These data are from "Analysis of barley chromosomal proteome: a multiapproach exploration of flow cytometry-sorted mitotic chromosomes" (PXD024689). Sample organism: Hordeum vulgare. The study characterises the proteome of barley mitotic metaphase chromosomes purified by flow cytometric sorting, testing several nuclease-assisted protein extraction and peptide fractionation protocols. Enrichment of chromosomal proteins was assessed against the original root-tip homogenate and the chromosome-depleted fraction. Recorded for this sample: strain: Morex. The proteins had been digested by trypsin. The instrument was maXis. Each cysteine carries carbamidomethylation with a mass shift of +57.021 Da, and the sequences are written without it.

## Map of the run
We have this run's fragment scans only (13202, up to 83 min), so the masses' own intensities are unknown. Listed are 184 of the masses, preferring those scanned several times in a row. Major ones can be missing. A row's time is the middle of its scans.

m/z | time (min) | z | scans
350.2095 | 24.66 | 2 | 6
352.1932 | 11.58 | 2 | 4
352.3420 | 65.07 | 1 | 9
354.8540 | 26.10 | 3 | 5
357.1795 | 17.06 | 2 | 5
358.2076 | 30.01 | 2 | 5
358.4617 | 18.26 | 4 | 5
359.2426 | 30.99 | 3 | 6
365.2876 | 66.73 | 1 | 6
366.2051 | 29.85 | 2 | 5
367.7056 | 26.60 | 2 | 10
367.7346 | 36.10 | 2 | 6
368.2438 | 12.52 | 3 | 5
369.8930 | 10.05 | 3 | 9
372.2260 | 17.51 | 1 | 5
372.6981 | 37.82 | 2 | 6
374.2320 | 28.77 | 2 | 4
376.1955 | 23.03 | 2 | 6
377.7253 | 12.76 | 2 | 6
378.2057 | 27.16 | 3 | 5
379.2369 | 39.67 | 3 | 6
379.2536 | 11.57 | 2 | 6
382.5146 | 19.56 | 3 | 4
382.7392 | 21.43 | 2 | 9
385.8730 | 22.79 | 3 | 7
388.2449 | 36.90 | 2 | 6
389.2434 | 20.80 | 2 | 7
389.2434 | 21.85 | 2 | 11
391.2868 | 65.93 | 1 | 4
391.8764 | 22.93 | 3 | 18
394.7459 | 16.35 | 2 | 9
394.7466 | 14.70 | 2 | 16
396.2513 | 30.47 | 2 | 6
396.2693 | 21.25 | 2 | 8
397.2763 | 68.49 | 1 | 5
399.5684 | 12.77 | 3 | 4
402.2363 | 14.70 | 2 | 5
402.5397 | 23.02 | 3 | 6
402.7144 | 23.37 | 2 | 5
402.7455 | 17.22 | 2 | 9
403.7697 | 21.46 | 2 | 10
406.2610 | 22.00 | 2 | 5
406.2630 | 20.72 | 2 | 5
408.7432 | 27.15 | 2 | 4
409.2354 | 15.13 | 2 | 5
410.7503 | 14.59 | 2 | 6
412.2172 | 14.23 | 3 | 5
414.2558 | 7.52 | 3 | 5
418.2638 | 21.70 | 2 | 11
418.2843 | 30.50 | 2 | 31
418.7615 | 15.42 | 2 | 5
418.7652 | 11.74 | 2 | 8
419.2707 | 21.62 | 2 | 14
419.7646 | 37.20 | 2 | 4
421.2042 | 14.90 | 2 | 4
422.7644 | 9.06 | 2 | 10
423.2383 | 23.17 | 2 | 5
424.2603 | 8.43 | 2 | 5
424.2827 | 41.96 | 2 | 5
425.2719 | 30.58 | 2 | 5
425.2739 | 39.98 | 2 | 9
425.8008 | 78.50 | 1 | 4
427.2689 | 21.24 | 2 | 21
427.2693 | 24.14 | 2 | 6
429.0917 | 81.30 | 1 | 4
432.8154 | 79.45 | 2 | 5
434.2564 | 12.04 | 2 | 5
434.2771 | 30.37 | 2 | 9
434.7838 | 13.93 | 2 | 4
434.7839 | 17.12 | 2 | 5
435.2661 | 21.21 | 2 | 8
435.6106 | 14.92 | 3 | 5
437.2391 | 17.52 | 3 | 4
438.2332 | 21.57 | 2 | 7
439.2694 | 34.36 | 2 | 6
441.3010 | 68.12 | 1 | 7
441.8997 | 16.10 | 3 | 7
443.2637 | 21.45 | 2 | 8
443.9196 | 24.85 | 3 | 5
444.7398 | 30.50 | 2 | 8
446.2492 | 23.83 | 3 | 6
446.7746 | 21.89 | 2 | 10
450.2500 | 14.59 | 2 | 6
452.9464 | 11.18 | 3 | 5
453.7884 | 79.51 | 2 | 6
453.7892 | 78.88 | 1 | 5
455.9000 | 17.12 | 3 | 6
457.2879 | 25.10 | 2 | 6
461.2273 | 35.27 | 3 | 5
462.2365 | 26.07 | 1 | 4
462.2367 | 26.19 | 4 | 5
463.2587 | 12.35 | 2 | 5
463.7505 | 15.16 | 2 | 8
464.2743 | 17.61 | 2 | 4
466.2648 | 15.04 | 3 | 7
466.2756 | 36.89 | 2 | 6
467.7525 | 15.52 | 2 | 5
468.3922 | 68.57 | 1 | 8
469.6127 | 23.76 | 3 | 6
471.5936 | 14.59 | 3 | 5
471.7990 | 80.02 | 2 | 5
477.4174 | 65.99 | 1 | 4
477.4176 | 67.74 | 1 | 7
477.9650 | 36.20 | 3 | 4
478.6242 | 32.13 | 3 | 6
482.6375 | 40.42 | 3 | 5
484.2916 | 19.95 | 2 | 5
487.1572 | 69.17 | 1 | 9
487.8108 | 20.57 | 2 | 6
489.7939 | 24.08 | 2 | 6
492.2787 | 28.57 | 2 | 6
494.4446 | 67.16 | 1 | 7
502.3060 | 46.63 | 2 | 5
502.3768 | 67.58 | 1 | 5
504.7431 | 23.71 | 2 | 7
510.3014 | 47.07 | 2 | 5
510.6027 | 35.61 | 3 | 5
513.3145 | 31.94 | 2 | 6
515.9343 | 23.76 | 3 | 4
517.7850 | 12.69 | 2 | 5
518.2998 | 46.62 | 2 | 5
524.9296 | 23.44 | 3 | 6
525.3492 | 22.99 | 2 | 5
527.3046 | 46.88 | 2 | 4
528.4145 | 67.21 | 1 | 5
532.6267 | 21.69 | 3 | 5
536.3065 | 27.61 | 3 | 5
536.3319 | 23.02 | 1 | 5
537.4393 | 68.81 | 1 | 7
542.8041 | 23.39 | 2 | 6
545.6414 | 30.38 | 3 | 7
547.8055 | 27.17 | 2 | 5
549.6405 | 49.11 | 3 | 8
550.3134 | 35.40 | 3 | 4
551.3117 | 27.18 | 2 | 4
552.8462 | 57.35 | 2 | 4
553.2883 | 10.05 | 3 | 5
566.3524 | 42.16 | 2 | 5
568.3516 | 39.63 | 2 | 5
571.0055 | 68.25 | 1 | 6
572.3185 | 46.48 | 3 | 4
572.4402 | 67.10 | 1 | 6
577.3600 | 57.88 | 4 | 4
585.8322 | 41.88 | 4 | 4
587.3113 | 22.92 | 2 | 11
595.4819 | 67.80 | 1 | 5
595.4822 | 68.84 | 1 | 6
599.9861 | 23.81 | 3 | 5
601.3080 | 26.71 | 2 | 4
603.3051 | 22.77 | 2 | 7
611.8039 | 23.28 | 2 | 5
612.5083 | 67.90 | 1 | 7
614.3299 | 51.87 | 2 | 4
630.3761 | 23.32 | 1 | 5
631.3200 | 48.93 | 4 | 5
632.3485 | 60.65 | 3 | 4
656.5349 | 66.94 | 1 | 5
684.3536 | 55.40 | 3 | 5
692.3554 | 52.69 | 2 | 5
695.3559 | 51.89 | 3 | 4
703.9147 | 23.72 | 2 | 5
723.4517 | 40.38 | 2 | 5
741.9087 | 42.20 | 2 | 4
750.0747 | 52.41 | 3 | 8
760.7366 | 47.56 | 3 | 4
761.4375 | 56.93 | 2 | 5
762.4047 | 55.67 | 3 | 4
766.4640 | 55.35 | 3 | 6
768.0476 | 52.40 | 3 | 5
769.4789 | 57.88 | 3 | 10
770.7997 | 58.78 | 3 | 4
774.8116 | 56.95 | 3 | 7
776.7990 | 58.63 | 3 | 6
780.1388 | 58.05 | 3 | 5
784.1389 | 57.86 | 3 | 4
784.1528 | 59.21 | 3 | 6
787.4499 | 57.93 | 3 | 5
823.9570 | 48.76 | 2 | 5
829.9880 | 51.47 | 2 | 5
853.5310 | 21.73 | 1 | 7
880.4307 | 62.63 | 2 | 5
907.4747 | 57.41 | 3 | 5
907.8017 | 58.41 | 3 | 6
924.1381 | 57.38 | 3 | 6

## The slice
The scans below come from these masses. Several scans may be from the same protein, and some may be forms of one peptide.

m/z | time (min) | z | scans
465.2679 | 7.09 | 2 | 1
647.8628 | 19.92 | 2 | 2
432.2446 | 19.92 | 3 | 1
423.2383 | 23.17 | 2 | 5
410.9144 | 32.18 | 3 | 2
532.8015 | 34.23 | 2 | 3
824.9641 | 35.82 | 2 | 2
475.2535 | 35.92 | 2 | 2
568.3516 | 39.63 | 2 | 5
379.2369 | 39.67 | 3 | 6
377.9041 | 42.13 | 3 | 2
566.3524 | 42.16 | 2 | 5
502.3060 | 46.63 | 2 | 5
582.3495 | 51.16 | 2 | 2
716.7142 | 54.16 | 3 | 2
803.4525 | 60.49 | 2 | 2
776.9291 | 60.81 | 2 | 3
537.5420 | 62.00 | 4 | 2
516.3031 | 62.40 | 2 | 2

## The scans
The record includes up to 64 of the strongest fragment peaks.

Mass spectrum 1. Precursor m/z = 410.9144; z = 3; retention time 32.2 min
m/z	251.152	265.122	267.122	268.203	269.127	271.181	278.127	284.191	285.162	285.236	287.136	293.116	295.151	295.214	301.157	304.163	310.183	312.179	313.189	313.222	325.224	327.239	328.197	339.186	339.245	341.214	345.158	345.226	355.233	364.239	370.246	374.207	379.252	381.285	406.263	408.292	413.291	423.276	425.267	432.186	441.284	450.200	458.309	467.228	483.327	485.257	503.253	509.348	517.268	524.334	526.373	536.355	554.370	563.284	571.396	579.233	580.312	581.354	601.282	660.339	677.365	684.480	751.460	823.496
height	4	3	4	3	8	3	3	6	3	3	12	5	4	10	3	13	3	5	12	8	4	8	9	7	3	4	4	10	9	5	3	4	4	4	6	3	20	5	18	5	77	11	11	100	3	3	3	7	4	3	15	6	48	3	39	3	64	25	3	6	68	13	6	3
First choice: IKIQAPELYR [fairly confident]
Marked peaks: 441.284 [KIQA internal]; 677.365 [y5]; 580.312 [y4]; 554.370 [b5]; 526.373 [a5]; 313.189 [IQA internal]; 339.186 [y5++]; 660.339 [y5-NH3]; 536.355 [b5-H2O]; 563.284 [y4-NH3]; 483.327 [b4]; 370.246 [KIQ internal]; 503.253 [PELY internal]

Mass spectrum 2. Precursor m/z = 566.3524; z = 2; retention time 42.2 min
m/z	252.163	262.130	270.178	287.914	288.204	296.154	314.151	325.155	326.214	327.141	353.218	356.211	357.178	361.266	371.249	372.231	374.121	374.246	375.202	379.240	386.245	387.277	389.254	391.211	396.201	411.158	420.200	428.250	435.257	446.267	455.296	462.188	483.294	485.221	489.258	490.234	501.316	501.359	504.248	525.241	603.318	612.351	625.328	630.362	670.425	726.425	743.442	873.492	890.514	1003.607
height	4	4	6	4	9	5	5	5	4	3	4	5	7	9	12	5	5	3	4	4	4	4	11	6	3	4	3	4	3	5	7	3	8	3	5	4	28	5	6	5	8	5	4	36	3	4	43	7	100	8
First choice: KIFLENVIR [confident]
Marked peaks: 890.514 [y7]; 743.442 [y6]; 630.362 [y5]; 501.316 [y4]; 371.249 [b3-H2O]; 389.254 [b3]; 361.266 [a3]; 288.204 [y2]; 1003.607 [y8]; 357.178 [LEN internal]; 873.492 [y7-NH3]; 504.248 [FLEN internal]; 372.231 [y6++]; 612.351 [y5-H2O]; 726.425 [y6-NH3]; 387.277 [y3]; 374.246 [IFL internal]

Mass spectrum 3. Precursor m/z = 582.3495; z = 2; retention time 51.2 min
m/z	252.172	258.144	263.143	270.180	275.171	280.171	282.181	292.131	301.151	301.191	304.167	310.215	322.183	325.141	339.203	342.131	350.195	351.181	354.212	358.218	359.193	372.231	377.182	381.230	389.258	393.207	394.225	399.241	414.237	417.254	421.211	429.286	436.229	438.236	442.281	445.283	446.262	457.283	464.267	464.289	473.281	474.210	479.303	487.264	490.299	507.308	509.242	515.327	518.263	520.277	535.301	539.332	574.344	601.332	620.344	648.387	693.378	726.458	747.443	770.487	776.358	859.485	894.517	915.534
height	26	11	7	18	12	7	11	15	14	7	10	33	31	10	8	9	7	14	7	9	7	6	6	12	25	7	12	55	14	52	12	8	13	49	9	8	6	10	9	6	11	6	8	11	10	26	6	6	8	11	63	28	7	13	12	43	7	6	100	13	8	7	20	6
First choice: [Formyl]-IKFPLVYQK [fairly confident]
Marked peaks: 747.443 [y6]; 399.241 [b3-H2O]; 417.254 [b3]; 438.236 [y3]; 310.215 [PLV internal]; 252.172 [b2-H2O]; 389.258 [a3]; 894.517 [y7]; 270.180 [b2]; 275.171 [y2]; 421.211 [y3-NH3]; 473.281 [PLVY internal]; 520.277 [y4-NH3]; 258.144 [y2-NH3]; 457.283 [FPLV internal]; 726.458 [b6]

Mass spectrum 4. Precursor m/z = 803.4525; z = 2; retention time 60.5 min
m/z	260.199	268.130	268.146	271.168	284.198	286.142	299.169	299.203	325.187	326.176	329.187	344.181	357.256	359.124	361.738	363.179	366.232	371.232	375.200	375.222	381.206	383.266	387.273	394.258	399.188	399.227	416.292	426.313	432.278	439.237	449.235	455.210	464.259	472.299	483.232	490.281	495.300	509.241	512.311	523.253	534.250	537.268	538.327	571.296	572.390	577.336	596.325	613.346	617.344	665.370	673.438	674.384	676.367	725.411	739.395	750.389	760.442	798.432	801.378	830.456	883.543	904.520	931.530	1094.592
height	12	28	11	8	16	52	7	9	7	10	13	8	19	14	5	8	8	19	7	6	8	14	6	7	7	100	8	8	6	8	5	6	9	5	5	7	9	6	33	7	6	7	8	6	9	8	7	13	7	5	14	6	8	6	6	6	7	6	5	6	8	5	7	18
First choice: [Formyl]-ISGLIYEETRGVLK [fairly confident]
Marked peaks: 399.227 [b4]; 286.142 [b3]; 512.311 [b5]; 268.130 [b3-H2O]; 371.232 [a4]; 1094.592 [y9]; 284.198 [GLI internal]; 673.438 [y6]; 260.199 [y2]; 572.390 [y5]; 416.292 [y4]; 931.530 [y8]

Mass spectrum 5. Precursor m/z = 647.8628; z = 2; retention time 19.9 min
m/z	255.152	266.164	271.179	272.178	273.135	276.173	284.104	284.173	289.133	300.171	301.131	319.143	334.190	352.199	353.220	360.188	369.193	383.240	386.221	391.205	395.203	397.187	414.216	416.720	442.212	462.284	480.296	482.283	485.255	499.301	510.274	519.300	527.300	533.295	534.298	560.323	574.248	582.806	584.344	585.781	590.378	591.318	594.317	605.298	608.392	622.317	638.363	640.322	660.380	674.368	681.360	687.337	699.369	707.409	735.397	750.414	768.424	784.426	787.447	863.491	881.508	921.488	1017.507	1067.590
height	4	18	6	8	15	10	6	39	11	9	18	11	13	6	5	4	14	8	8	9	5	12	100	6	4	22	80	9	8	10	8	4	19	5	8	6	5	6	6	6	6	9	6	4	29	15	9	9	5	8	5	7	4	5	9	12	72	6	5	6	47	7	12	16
First choice: INWLCKPVHK [confident]
Marked peaks: 414.216 [b3]; 480.296 [y4]; 768.424 [y6]; 881.508 [y7]; 284.173 [y2]; 608.392 [y5]; 462.284 [y4-H2O]; 527.300 [b4]; 266.164 [y2-H2O]; 301.131 [NW internal]; 1067.590 [y8]; 273.135 [NW-CO internal]; 334.190 [PVH internal]; 397.187 [b3-NH3]; 289.133 [CK internal]; 300.171 [WL internal]; 591.318 [y9++]; 386.221 [a3]; 510.274 [b4-NH3]; 272.178 [WL-CO internal]; 534.298 [y8++]; 383.240 [y3]; 485.255 [CKPV internal]; 687.337 [b5]; 582.806 [y9-NH3++]; 574.248 [NWLC internal]

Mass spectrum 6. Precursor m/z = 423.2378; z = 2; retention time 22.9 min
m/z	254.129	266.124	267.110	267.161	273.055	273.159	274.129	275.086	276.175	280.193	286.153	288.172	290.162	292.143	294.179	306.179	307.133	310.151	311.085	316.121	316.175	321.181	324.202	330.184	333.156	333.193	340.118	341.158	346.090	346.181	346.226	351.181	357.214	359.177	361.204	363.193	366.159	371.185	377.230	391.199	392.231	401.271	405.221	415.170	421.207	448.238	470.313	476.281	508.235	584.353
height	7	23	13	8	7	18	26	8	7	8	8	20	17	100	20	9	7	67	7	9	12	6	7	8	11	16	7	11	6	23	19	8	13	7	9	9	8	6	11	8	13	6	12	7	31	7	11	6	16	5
First choice: no peptide assigned

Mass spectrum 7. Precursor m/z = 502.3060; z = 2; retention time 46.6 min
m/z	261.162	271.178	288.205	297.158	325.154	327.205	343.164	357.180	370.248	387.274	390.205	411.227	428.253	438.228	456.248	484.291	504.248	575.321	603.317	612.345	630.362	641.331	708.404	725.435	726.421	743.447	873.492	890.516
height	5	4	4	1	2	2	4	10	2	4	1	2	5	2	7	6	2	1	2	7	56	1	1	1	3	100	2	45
Against scan 2, this peptide measures about 128.09 Da lighter. Shared peaks include that scan's y2, y3, y5, y6 and y7. Shifted by that mass: that scan's b3 to 261.162 (b2 here).
First choice: IFLENVIR [confident]
Marked peaks: 743.447 [y6]; 630.362 [y5]; 890.516 [y7]; 357.180 [LEN internal]; 612.345 [y5-H2O]; 456.248 [LENV internal]; 484.291 [y4-NH3]; 261.162 [b2]; 387.274 [y3]; 343.164 [ENV internal]; 271.178 [y2-NH3]; 288.205 [y2]; 726.421 [y6-NH3]; 325.154 [ENV-H2O internal]; 370.248 [y3-NH3]; 504.248 [FLEN internal]; 873.492 [y7-NH3]; 327.205 [NVI internal]; 390.205 [FLE internal]; 725.435 [y6-H2O]

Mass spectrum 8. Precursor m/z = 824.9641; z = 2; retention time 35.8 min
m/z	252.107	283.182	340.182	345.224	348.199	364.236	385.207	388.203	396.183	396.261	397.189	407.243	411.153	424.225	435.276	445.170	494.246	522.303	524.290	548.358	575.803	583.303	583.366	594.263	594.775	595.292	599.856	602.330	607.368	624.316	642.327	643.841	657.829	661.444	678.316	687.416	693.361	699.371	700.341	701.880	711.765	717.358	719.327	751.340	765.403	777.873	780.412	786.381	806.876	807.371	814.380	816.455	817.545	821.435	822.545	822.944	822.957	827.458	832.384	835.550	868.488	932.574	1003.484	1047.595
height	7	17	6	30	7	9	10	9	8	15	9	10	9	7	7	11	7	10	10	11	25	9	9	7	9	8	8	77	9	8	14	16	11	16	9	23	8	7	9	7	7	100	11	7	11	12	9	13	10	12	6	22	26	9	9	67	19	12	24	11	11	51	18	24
First choice: none found

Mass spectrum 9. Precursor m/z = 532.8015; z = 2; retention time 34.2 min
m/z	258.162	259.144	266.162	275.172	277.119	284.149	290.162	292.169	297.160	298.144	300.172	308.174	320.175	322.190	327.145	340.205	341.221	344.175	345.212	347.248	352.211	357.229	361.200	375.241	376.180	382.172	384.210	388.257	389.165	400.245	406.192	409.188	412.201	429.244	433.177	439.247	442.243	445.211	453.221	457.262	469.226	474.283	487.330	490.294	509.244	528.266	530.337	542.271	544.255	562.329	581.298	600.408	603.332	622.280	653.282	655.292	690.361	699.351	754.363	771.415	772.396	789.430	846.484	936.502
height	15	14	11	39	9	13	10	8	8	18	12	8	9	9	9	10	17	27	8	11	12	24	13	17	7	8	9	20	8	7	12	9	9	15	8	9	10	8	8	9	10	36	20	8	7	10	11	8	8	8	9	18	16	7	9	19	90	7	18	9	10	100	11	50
First choice: KFVSELWR [confident]
Marked peaks: 789.430 [y6]; 690.361 [y5]; 936.502 [y7]; 474.283 [y3]; 344.175 [y2-NH3]; 357.229 [b3-H2O]; 375.241 [b3]; 603.332 [y4]; 258.162 [b2-H2O]; 259.144 [b2-NH3]; 361.200 [y2]; 300.172 [LW internal]; 347.248 [a3]; 772.396 [y6-NH3]; 457.262 [y3-NH3]; 771.415 [y6-H2O]

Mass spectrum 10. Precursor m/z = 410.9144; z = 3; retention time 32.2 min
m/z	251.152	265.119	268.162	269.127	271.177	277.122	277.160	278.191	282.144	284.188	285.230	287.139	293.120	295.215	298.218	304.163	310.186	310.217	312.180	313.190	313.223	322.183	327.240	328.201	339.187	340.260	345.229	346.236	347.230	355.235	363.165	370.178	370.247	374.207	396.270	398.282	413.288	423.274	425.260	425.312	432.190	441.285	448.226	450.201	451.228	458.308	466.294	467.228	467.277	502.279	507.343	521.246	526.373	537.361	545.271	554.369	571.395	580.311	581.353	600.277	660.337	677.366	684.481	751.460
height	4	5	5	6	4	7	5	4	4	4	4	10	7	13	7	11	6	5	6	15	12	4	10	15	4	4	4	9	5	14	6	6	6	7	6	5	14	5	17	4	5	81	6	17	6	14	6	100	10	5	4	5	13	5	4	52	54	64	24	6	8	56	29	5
Same precursor as scan 1 and at about the same time. Shared peaks include scan 1's b5, y4, y5 and y5++.
First choice: IKIQAPELYR [tentative]
Marked peaks: 441.285 [KIQA internal]; 580.311 [y4]; 677.366 [y5]; 554.369 [b5]; 526.373 [a5]; 660.337 [y5-NH3]; 370.247 [KIQ internal]; 466.294 [b4-NH3]; 339.187 [y5++]; 282.144 [y4-NH3++]

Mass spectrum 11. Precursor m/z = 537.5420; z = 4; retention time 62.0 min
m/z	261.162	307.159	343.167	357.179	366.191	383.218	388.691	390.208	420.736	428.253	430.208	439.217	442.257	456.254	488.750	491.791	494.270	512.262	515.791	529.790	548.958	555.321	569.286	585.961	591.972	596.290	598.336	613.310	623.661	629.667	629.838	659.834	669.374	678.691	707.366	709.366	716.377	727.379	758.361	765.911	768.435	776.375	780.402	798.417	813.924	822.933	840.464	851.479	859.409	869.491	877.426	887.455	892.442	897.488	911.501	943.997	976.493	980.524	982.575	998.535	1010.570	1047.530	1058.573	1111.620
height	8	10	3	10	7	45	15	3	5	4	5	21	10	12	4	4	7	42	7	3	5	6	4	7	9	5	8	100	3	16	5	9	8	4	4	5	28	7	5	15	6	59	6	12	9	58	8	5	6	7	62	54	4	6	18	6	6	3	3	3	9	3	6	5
First choice: IFLENVIRDAVTYTEHAR [confident]
Marked peaks: 613.310 [y5]; 877.426 [y7]; 776.375 [y6]; 822.933 [y14++]; 887.455 [y15++]; 383.218 [y3]; 512.262 [y4]; 716.377 [y12++]; 439.217 [y7++]; 629.667 [y16+++]; 388.691 [y6++]; 765.911 [y13++]; 357.179 [LEN internal]; 307.159 [y5++]; 813.924 [y14-H2O++]; 659.834 [y11++]; 591.972 [y15+++]; 261.162 [b2]; 366.191 [y3-NH3]; 976.493 [y8]; 943.997 [y16++]; 859.409 [y7-H2O]; 548.958 [y14+++]; 430.208 [y7-H2O++]; 758.361 [y6-H2O]; 678.691 [y17+++]; 707.366 [y12-H2O++]; 488.750 [y8++]; 390.208 [FLE internal]; 343.167 [ENV internal]; 1047.530 [y9]

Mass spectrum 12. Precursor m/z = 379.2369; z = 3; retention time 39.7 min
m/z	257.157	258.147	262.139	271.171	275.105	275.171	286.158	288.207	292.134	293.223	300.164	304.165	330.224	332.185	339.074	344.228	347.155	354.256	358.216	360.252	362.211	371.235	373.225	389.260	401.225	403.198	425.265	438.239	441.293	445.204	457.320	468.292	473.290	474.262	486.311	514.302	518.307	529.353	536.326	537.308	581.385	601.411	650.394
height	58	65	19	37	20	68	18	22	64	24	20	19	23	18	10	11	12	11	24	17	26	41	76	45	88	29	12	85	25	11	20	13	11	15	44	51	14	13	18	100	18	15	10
Relative to scan 3, the neutral mass is about 28.00 Da lighter. Shared peaks include that scan's y2 and y3. Shifted by that mass: that scan's b3 to 389.260.
First choice: IKFPLVYQK [confident]
Marked peaks: 537.308 [y4]; 438.239 [y3]; 373.225 [KFP internal]; 275.171 [y2]; 258.147 [y2-NH3]; 389.260 [b3]; 486.311 [b4]; 358.216 [FPL internal]; 581.385 [b5-H2O]; 650.394 [y5]

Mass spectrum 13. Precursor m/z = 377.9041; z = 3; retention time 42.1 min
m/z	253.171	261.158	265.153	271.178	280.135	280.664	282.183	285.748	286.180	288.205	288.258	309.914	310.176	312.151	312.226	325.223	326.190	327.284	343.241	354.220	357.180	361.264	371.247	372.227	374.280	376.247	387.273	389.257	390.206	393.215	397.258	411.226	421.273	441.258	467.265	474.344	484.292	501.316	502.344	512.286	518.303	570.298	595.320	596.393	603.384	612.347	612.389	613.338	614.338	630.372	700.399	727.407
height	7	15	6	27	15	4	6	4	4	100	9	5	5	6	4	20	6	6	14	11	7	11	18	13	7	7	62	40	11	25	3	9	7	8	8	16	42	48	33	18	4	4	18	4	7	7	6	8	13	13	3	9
Same neutral mass as scan 2, at another charge and at about the same time. Recurring here: scan 2's b3, y2, y3, y4 and y6++.
First choice: KIFLENVIR [confident]
Marked peaks: 288.205 [y2]; 387.273 [y3]; 501.316 [y4]; 484.292 [y4-NH3]; 389.257 [b3]; 502.344 [b4]; 271.178 [y2-NH3]; 371.247 [b3-H2O]; 474.344 [a4]; 372.227 [y6++]; 361.264 [a3]; 390.206 [FLE internal]; 613.338 [y5-NH3]; 357.180 [LEN internal]; 612.347 [y5-H2O]

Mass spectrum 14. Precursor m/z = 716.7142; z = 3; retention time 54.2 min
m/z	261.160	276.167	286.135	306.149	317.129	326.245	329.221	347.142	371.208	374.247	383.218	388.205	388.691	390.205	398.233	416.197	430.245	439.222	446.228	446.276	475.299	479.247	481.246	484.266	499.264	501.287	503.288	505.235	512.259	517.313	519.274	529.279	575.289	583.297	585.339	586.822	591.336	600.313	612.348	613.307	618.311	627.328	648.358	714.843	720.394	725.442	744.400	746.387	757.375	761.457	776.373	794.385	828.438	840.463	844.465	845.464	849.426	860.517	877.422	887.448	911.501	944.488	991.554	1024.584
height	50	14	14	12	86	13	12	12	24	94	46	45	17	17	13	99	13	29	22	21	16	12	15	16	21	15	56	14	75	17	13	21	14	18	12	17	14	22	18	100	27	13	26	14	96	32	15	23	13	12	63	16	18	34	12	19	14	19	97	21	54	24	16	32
Against scan 11, the neutral mass is about 0.98 Da heavier. Recurring here: scan 11's b2, y3, y4, y5, y6, y6++, y7 and y7++. Shifted by that mass, divided by the ion's charge: scan 11's y16++ to 944.488.
First choice: IFLEN[Deamidated]VIRDAVTYTEHAR [fairly confident]
Marked peaks: 613.307 [y5]; 877.422 [y7]; 374.247 [b3]; 512.259 [y4]; 776.373 [y6]; 503.288 [b4]; 261.160 [b2]; 383.218 [y3]; 439.222 [y7++]; 618.311 [b5]; 944.488 [y16++]; 600.313 [b5-H2O]; 388.691 [y6++]; 586.822 [b10++]; 390.205 [FLE internal]; 505.235 [FLEN[Deamidated] internal]

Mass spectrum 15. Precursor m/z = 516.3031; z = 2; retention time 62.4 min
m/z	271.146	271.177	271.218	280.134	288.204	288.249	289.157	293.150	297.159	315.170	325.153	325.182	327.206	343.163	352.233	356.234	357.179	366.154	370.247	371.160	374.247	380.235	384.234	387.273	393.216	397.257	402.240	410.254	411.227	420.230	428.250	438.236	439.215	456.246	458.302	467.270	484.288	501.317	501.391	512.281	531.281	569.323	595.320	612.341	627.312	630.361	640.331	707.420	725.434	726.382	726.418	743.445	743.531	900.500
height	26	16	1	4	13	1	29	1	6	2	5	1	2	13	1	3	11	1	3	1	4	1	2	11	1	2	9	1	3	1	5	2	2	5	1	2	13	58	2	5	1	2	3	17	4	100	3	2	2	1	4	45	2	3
Against scan 7, the neutral mass is about 27.99 Da heavier. Recurring here: scan 7's y2, y3, y5 and y6. Shifted by that mass: that scan's b2 to 289.157.
First choice: [Formyl]-IFLENVIR [leaning]
Marked peaks: 630.361 [y5]; 501.317 [y4]; 743.445 [y6]; 289.157 [b2]; 271.146 [b2-H2O]; 271.177 [y2-NH3]; 288.204 [y2]; 484.288 [y4-NH3]; 343.163 [ENV internal]; 387.273 [y3]; 357.179 [LEN internal]; 402.240 [b3]; 325.153 [ENV-H2O internal]; 456.246 [LENV internal]; 374.247 [a3]; 627.312 [b5-H2O]; 726.418 [y6-NH3]; 370.247 [y3-NH3]; 725.434 [y6-H2O]; 384.234 [b3-H2O]; 327.206 [NVI internal]; 531.281 [b4]; 726.382 [b6-H2O]

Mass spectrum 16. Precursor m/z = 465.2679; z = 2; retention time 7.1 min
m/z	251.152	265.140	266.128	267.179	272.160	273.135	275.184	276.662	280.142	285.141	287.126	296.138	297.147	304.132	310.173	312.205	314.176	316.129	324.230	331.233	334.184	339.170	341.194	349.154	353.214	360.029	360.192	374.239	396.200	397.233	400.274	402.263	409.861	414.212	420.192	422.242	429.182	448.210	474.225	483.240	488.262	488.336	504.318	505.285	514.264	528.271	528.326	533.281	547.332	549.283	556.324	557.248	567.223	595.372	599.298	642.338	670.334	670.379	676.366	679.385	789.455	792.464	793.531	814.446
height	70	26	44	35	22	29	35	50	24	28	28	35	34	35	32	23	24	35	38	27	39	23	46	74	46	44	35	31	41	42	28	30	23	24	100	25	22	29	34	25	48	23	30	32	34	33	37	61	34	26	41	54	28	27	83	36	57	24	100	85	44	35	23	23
First choice: HIYGQAIK [confident]
Marked peaks: 679.385 [y6]; 599.298 [b5]; 251.152 [b2]; 670.334 [b6]; 396.200 [b3-H2O]; 642.338 [a6]; 792.464 [y7]; 331.233 [y3]; 414.212 [b3]

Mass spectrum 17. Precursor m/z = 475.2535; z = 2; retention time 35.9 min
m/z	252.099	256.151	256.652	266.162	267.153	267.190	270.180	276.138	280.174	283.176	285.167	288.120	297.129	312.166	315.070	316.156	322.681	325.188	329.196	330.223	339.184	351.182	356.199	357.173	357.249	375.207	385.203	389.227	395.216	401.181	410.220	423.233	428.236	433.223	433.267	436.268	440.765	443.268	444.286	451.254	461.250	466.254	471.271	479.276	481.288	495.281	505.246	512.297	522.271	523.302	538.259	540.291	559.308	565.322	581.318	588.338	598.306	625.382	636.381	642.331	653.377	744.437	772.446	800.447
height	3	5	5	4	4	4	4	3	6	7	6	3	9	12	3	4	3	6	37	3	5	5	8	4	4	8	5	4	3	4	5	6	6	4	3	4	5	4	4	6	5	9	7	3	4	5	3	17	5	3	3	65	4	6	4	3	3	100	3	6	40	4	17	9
First choice: ATRPNLFM [fairly confident]
Marked peaks: 625.382 [a6]; 540.291 [b5]; 653.377 [b6]; 329.196 [b3]; 512.297 [a5]; 312.166 [b3-NH3]; 297.129 [y2]; 800.447 [b7]; 375.207 [NLF internal]; 325.188 [PNL internal]; 481.288 [RPNL internal]

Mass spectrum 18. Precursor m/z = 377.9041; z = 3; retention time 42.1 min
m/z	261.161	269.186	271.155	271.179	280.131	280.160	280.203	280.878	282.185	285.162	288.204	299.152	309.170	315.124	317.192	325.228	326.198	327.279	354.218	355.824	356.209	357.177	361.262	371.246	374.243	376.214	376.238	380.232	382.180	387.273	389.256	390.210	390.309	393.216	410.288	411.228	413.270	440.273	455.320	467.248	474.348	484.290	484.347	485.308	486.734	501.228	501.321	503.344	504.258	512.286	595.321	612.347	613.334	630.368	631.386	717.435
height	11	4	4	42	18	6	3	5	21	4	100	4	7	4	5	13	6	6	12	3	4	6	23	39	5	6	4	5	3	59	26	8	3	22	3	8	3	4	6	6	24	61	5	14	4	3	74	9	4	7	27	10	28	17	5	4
Same precursor as scan 13 and at about the same time. Shared peaks include that scan's b3, y2, y3 and y4.
First choice: KIFLENVIR [confident]
Marked peaks: 288.204 [y2]; 501.321 [y4]; 484.290 [y4-NH3]; 387.273 [y3]; 271.179 [y2-NH3]; 371.246 [b3-H2O]; 613.334 [y5-NH3]; 389.256 [b3]; 361.262 [a3]; 630.368 [y5]; 485.308 [b4-NH3]; 261.161 [IF internal]; 612.347 [y5-H2O]; 357.177 [LEN internal]; 631.386 [b5]; 374.243 [IFL internal]

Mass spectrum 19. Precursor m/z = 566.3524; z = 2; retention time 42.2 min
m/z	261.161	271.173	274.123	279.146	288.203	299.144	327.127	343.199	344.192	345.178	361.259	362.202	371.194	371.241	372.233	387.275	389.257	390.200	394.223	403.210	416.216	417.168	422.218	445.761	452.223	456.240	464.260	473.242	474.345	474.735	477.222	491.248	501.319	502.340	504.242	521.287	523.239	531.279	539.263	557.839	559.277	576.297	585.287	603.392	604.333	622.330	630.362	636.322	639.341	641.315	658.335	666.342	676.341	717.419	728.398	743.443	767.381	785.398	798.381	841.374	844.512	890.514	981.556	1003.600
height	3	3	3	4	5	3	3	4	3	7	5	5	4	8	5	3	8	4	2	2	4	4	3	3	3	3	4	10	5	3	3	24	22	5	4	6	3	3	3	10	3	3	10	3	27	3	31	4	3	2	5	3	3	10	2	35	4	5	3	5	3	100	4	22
Same precursor as scan 2 and at about the same time. The peaks in common include that scan's b3, y2, y3, y4, y5, y6, y7 and y8.
First choice: KIFLENVIR [confident]
Marked peaks: 890.514 [y7]; 743.443 [y6]; 630.362 [y5]; 1003.600 [y8]; 501.319 [y4]; 557.839 [prec-NH3++]; 371.241 [b3-H2O]; 389.257 [b3]; 361.259 [a3]; 502.340 [b4]; 474.345 [a4]; 372.233 [b3-NH3]; 288.203 [y2]; 387.275 [y3]; 271.173 [y2-NH3]; 445.761 [y7++]; 261.161 [IF internal]; 728.398 [b6-NH3]

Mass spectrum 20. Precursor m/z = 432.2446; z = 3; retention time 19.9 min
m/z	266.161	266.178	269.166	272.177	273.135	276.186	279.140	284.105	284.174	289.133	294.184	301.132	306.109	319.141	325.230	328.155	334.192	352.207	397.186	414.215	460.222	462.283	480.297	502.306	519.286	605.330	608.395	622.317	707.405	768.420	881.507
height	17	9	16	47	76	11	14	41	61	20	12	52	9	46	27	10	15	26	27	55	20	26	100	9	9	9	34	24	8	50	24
The same neutral mass as scan 5, in a different charge state and at about the same time. Recurring here: scan 5's b3, y2, y4, y5, y6 and y7.
First choice: INWLCKPVHK [confident]
Marked peaks: 480.297 [y4]; 284.174 [y2]; 414.215 [b3]; 768.420 [y6]; 608.395 [y5]; 397.186 [b3-NH3]; 462.283 [y4-H2O]; 881.507 [y7]; 266.161 [y2-H2O]; 334.192 [PVH internal]

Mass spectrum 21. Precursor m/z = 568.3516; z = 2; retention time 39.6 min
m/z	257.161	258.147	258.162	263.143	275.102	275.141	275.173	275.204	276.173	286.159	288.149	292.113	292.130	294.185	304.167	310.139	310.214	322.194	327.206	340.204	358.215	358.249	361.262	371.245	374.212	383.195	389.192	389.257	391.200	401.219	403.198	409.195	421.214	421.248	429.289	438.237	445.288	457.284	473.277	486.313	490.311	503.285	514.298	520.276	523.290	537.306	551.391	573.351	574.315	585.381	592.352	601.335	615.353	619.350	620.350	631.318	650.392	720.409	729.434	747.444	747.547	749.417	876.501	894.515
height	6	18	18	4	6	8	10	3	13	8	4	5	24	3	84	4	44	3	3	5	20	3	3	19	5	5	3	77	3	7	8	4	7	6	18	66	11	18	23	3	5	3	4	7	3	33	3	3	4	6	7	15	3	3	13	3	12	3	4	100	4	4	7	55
The same neutral mass as scan 12, at another charge and at about the same time. The peaks in common include scan 12's b3, b4, y2, y3, y4 and y5.
First choice: IKFPLVYQK [confident]
Marked peaks: 747.444 [y6]; 389.257 [b3]; 438.237 [y3]; 894.515 [y7]; 310.214 [PLV internal]; 537.306 [y4]; 292.130 [YQ internal]; 473.277 [PLVY internal]; 358.215 [FPL internal]; 371.245 [b3-H2O]; 258.147 [y2-NH3]; 457.284 [FPLV internal]; 601.335 [PLVYQ internal]; 276.173 [KF internal]; 650.392 [y5]; 275.173 [y2]; 520.276 [y4-NH3]; 421.214 [y3-NH3]; 257.161 [y2-H2O]; 263.143 [VY internal]; 361.262 [a3]; 391.200 [VYQ internal]; 486.313 [b4]

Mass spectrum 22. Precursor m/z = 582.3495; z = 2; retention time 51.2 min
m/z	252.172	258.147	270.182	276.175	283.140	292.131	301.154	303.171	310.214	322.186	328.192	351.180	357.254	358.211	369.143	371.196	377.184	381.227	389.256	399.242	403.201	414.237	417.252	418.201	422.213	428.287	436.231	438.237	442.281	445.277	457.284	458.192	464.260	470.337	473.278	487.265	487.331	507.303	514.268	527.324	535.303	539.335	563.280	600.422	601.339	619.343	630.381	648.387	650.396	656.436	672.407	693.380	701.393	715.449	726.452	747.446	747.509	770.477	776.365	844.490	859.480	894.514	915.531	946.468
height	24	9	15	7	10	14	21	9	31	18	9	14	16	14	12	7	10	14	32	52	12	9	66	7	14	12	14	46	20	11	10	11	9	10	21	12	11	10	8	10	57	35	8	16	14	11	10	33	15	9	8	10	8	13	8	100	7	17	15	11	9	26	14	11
Same precursor as scan 3 and at about the same time. Shared peaks include that scan's b2, b3, b6, y3, y6 and y7.
First choice: [Formyl]-IKFPLVYQK [fairly confident]
Marked peaks: 747.446 [y6]; 417.252 [b3]; 399.242 [b3-H2O]; 438.237 [y3]; 389.256 [a3]; 310.214 [PLV internal]; 894.514 [y7]; 252.172 [b2-H2O]; 473.278 [PLVY internal]; 270.182 [b2]; 650.396 [y5]; 601.339 [PLVYQ internal]; 457.284 [FPLV internal]; 258.147 [y2-NH3]; 726.452 [b6]

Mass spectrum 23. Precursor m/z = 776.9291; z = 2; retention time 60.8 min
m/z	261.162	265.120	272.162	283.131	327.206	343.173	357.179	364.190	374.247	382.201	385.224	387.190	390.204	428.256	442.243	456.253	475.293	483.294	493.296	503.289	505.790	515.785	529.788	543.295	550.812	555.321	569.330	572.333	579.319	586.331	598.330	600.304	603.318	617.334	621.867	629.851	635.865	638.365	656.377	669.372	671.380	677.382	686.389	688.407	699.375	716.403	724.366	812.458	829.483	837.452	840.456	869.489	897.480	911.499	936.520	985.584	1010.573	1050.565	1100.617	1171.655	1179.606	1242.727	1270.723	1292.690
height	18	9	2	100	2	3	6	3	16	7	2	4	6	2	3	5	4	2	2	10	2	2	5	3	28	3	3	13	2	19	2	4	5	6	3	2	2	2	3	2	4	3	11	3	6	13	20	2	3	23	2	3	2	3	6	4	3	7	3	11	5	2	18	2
Compared with scan 7, this peptide measures about 549.25 Da heavier. The peaks in common include that scan's b2. Moved by the same mass: that scan's y2 to 837.452 (y7 here), y3 to 936.520 (y8 here), y5 to 1179.606 (y10 here), y6 to 1292.690 (y11 here).
First choice: IFLENVIRDAVTY [confident]
Marked peaks: 283.131 [y2]; 550.812 [b9++]; 837.452 [y7]; 724.366 [y6]; 586.331 [b10++]; 261.162 [b2]; 1270.723 [b11]; 374.247 [b3]; 716.403 [b6]; 1171.655 [b10]; 686.389 [b12++]; 503.289 [b4]; 265.120 [y2-H2O]; 1050.565 [y9]; 382.201 [y3]; 390.204 [FLE internal]; 357.179 [LEN internal]; 936.520 [y8]; 617.334 [b5]; 699.375 [b6-NH3]; 1179.606 [y10]; 387.190 [DAVT internal]; 600.304 [b5-NH3]; 985.584 [b8]; 475.293 [a4]; 343.173 [RDA internal]; 688.407 [a6]; 1100.617 [b9]; 677.382 [b12-H2O++]; 364.190 [y3-H2O]; 829.483 [b7]; 442.243 [RDAV internal]; 635.865 [b11++]; 1292.690 [y11]; 385.224 [IRD internal]; 1242.727 [a11]; 272.162 [AVT internal]; 812.458 [b7-NH3]; 327.206 [NVI internal]; 493.296 [b8++]

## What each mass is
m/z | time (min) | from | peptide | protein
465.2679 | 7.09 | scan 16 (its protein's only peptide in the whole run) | HIYGQAIK | Predicted protein (F2D330) (rests on one peptide)
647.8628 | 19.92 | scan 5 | INWLCKPVHK | Ribosomal protein L15 (A0A8I6WTT5)
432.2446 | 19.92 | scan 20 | INWLCKPVHK | Ribosomal protein L15 (A0A8I6WTT5)
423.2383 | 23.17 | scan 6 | no label | -
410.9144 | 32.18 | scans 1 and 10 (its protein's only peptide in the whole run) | IKIQAPELYR | Serine incorporator (A0A8I6X9Y4) (rests on one peptide)
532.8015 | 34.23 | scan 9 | KFVSELWR | Ribosomal protein L15 (A0A8I6WTT5)
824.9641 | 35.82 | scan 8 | no label | -
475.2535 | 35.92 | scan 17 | ATRPNLFM | 60S ribosomal protein L18a (F2CSX2)
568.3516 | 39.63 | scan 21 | IKFPLVYQK | 60S ribosomal protein L18a (F2CSX2)
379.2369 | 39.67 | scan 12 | IKFPLVYQK | 60S ribosomal protein L18a (F2CSX2)
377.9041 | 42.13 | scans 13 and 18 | KIFLENVIR | Histone H4 (F2E7L1)
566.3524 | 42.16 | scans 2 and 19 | KIFLENVIR | Histone H4 (F2E7L1)
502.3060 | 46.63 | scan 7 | IFLENVIR | Histone H4 (F2E7L1)
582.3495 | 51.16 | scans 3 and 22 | [Formyl]-IKFPLVYQK | 60S ribosomal protein L18a (F2CSX2)
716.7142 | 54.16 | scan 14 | IFLEN[Deamidated]VIRDAVTYTEHAR | Histone H4 (F2E7L1)
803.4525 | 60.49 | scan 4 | [Formyl]-ISGLIYEETRGVLK | Histone H4 (F2E7L1)
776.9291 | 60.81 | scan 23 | IFLENVIRDAVTY | Histone H4 (F2E7L1)
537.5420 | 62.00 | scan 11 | IFLENVIRDAVTYTEHAR | Histone H4 (F2E7L1)
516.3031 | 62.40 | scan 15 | [Formyl]-IFLENVIR (uncertain) | Histone H4 (F2E7L1), if the peptide is right

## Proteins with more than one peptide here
- Scans 2, 4, 7, 11, 13, 14, 18, 19 and 23: 5 peptides of Histone H4 (F2E7L1). These scans cover residues 400-431 of its 456 residues. Scan 15 may belong here too.
- Scans 3, 12, 17, 21 and 22: 2 peptides of 60S ribosomal protein L18a (F2CSX2). These scans cover residues 149-157 and 171-178 of its 178 residues.
- Scans 5, 9 and 20: 2 peptides of Ribosomal protein L15 (LOC123426072, A0A8I6WTT5). These scans cover residues 5-12 and 148-157 of its 204 residues.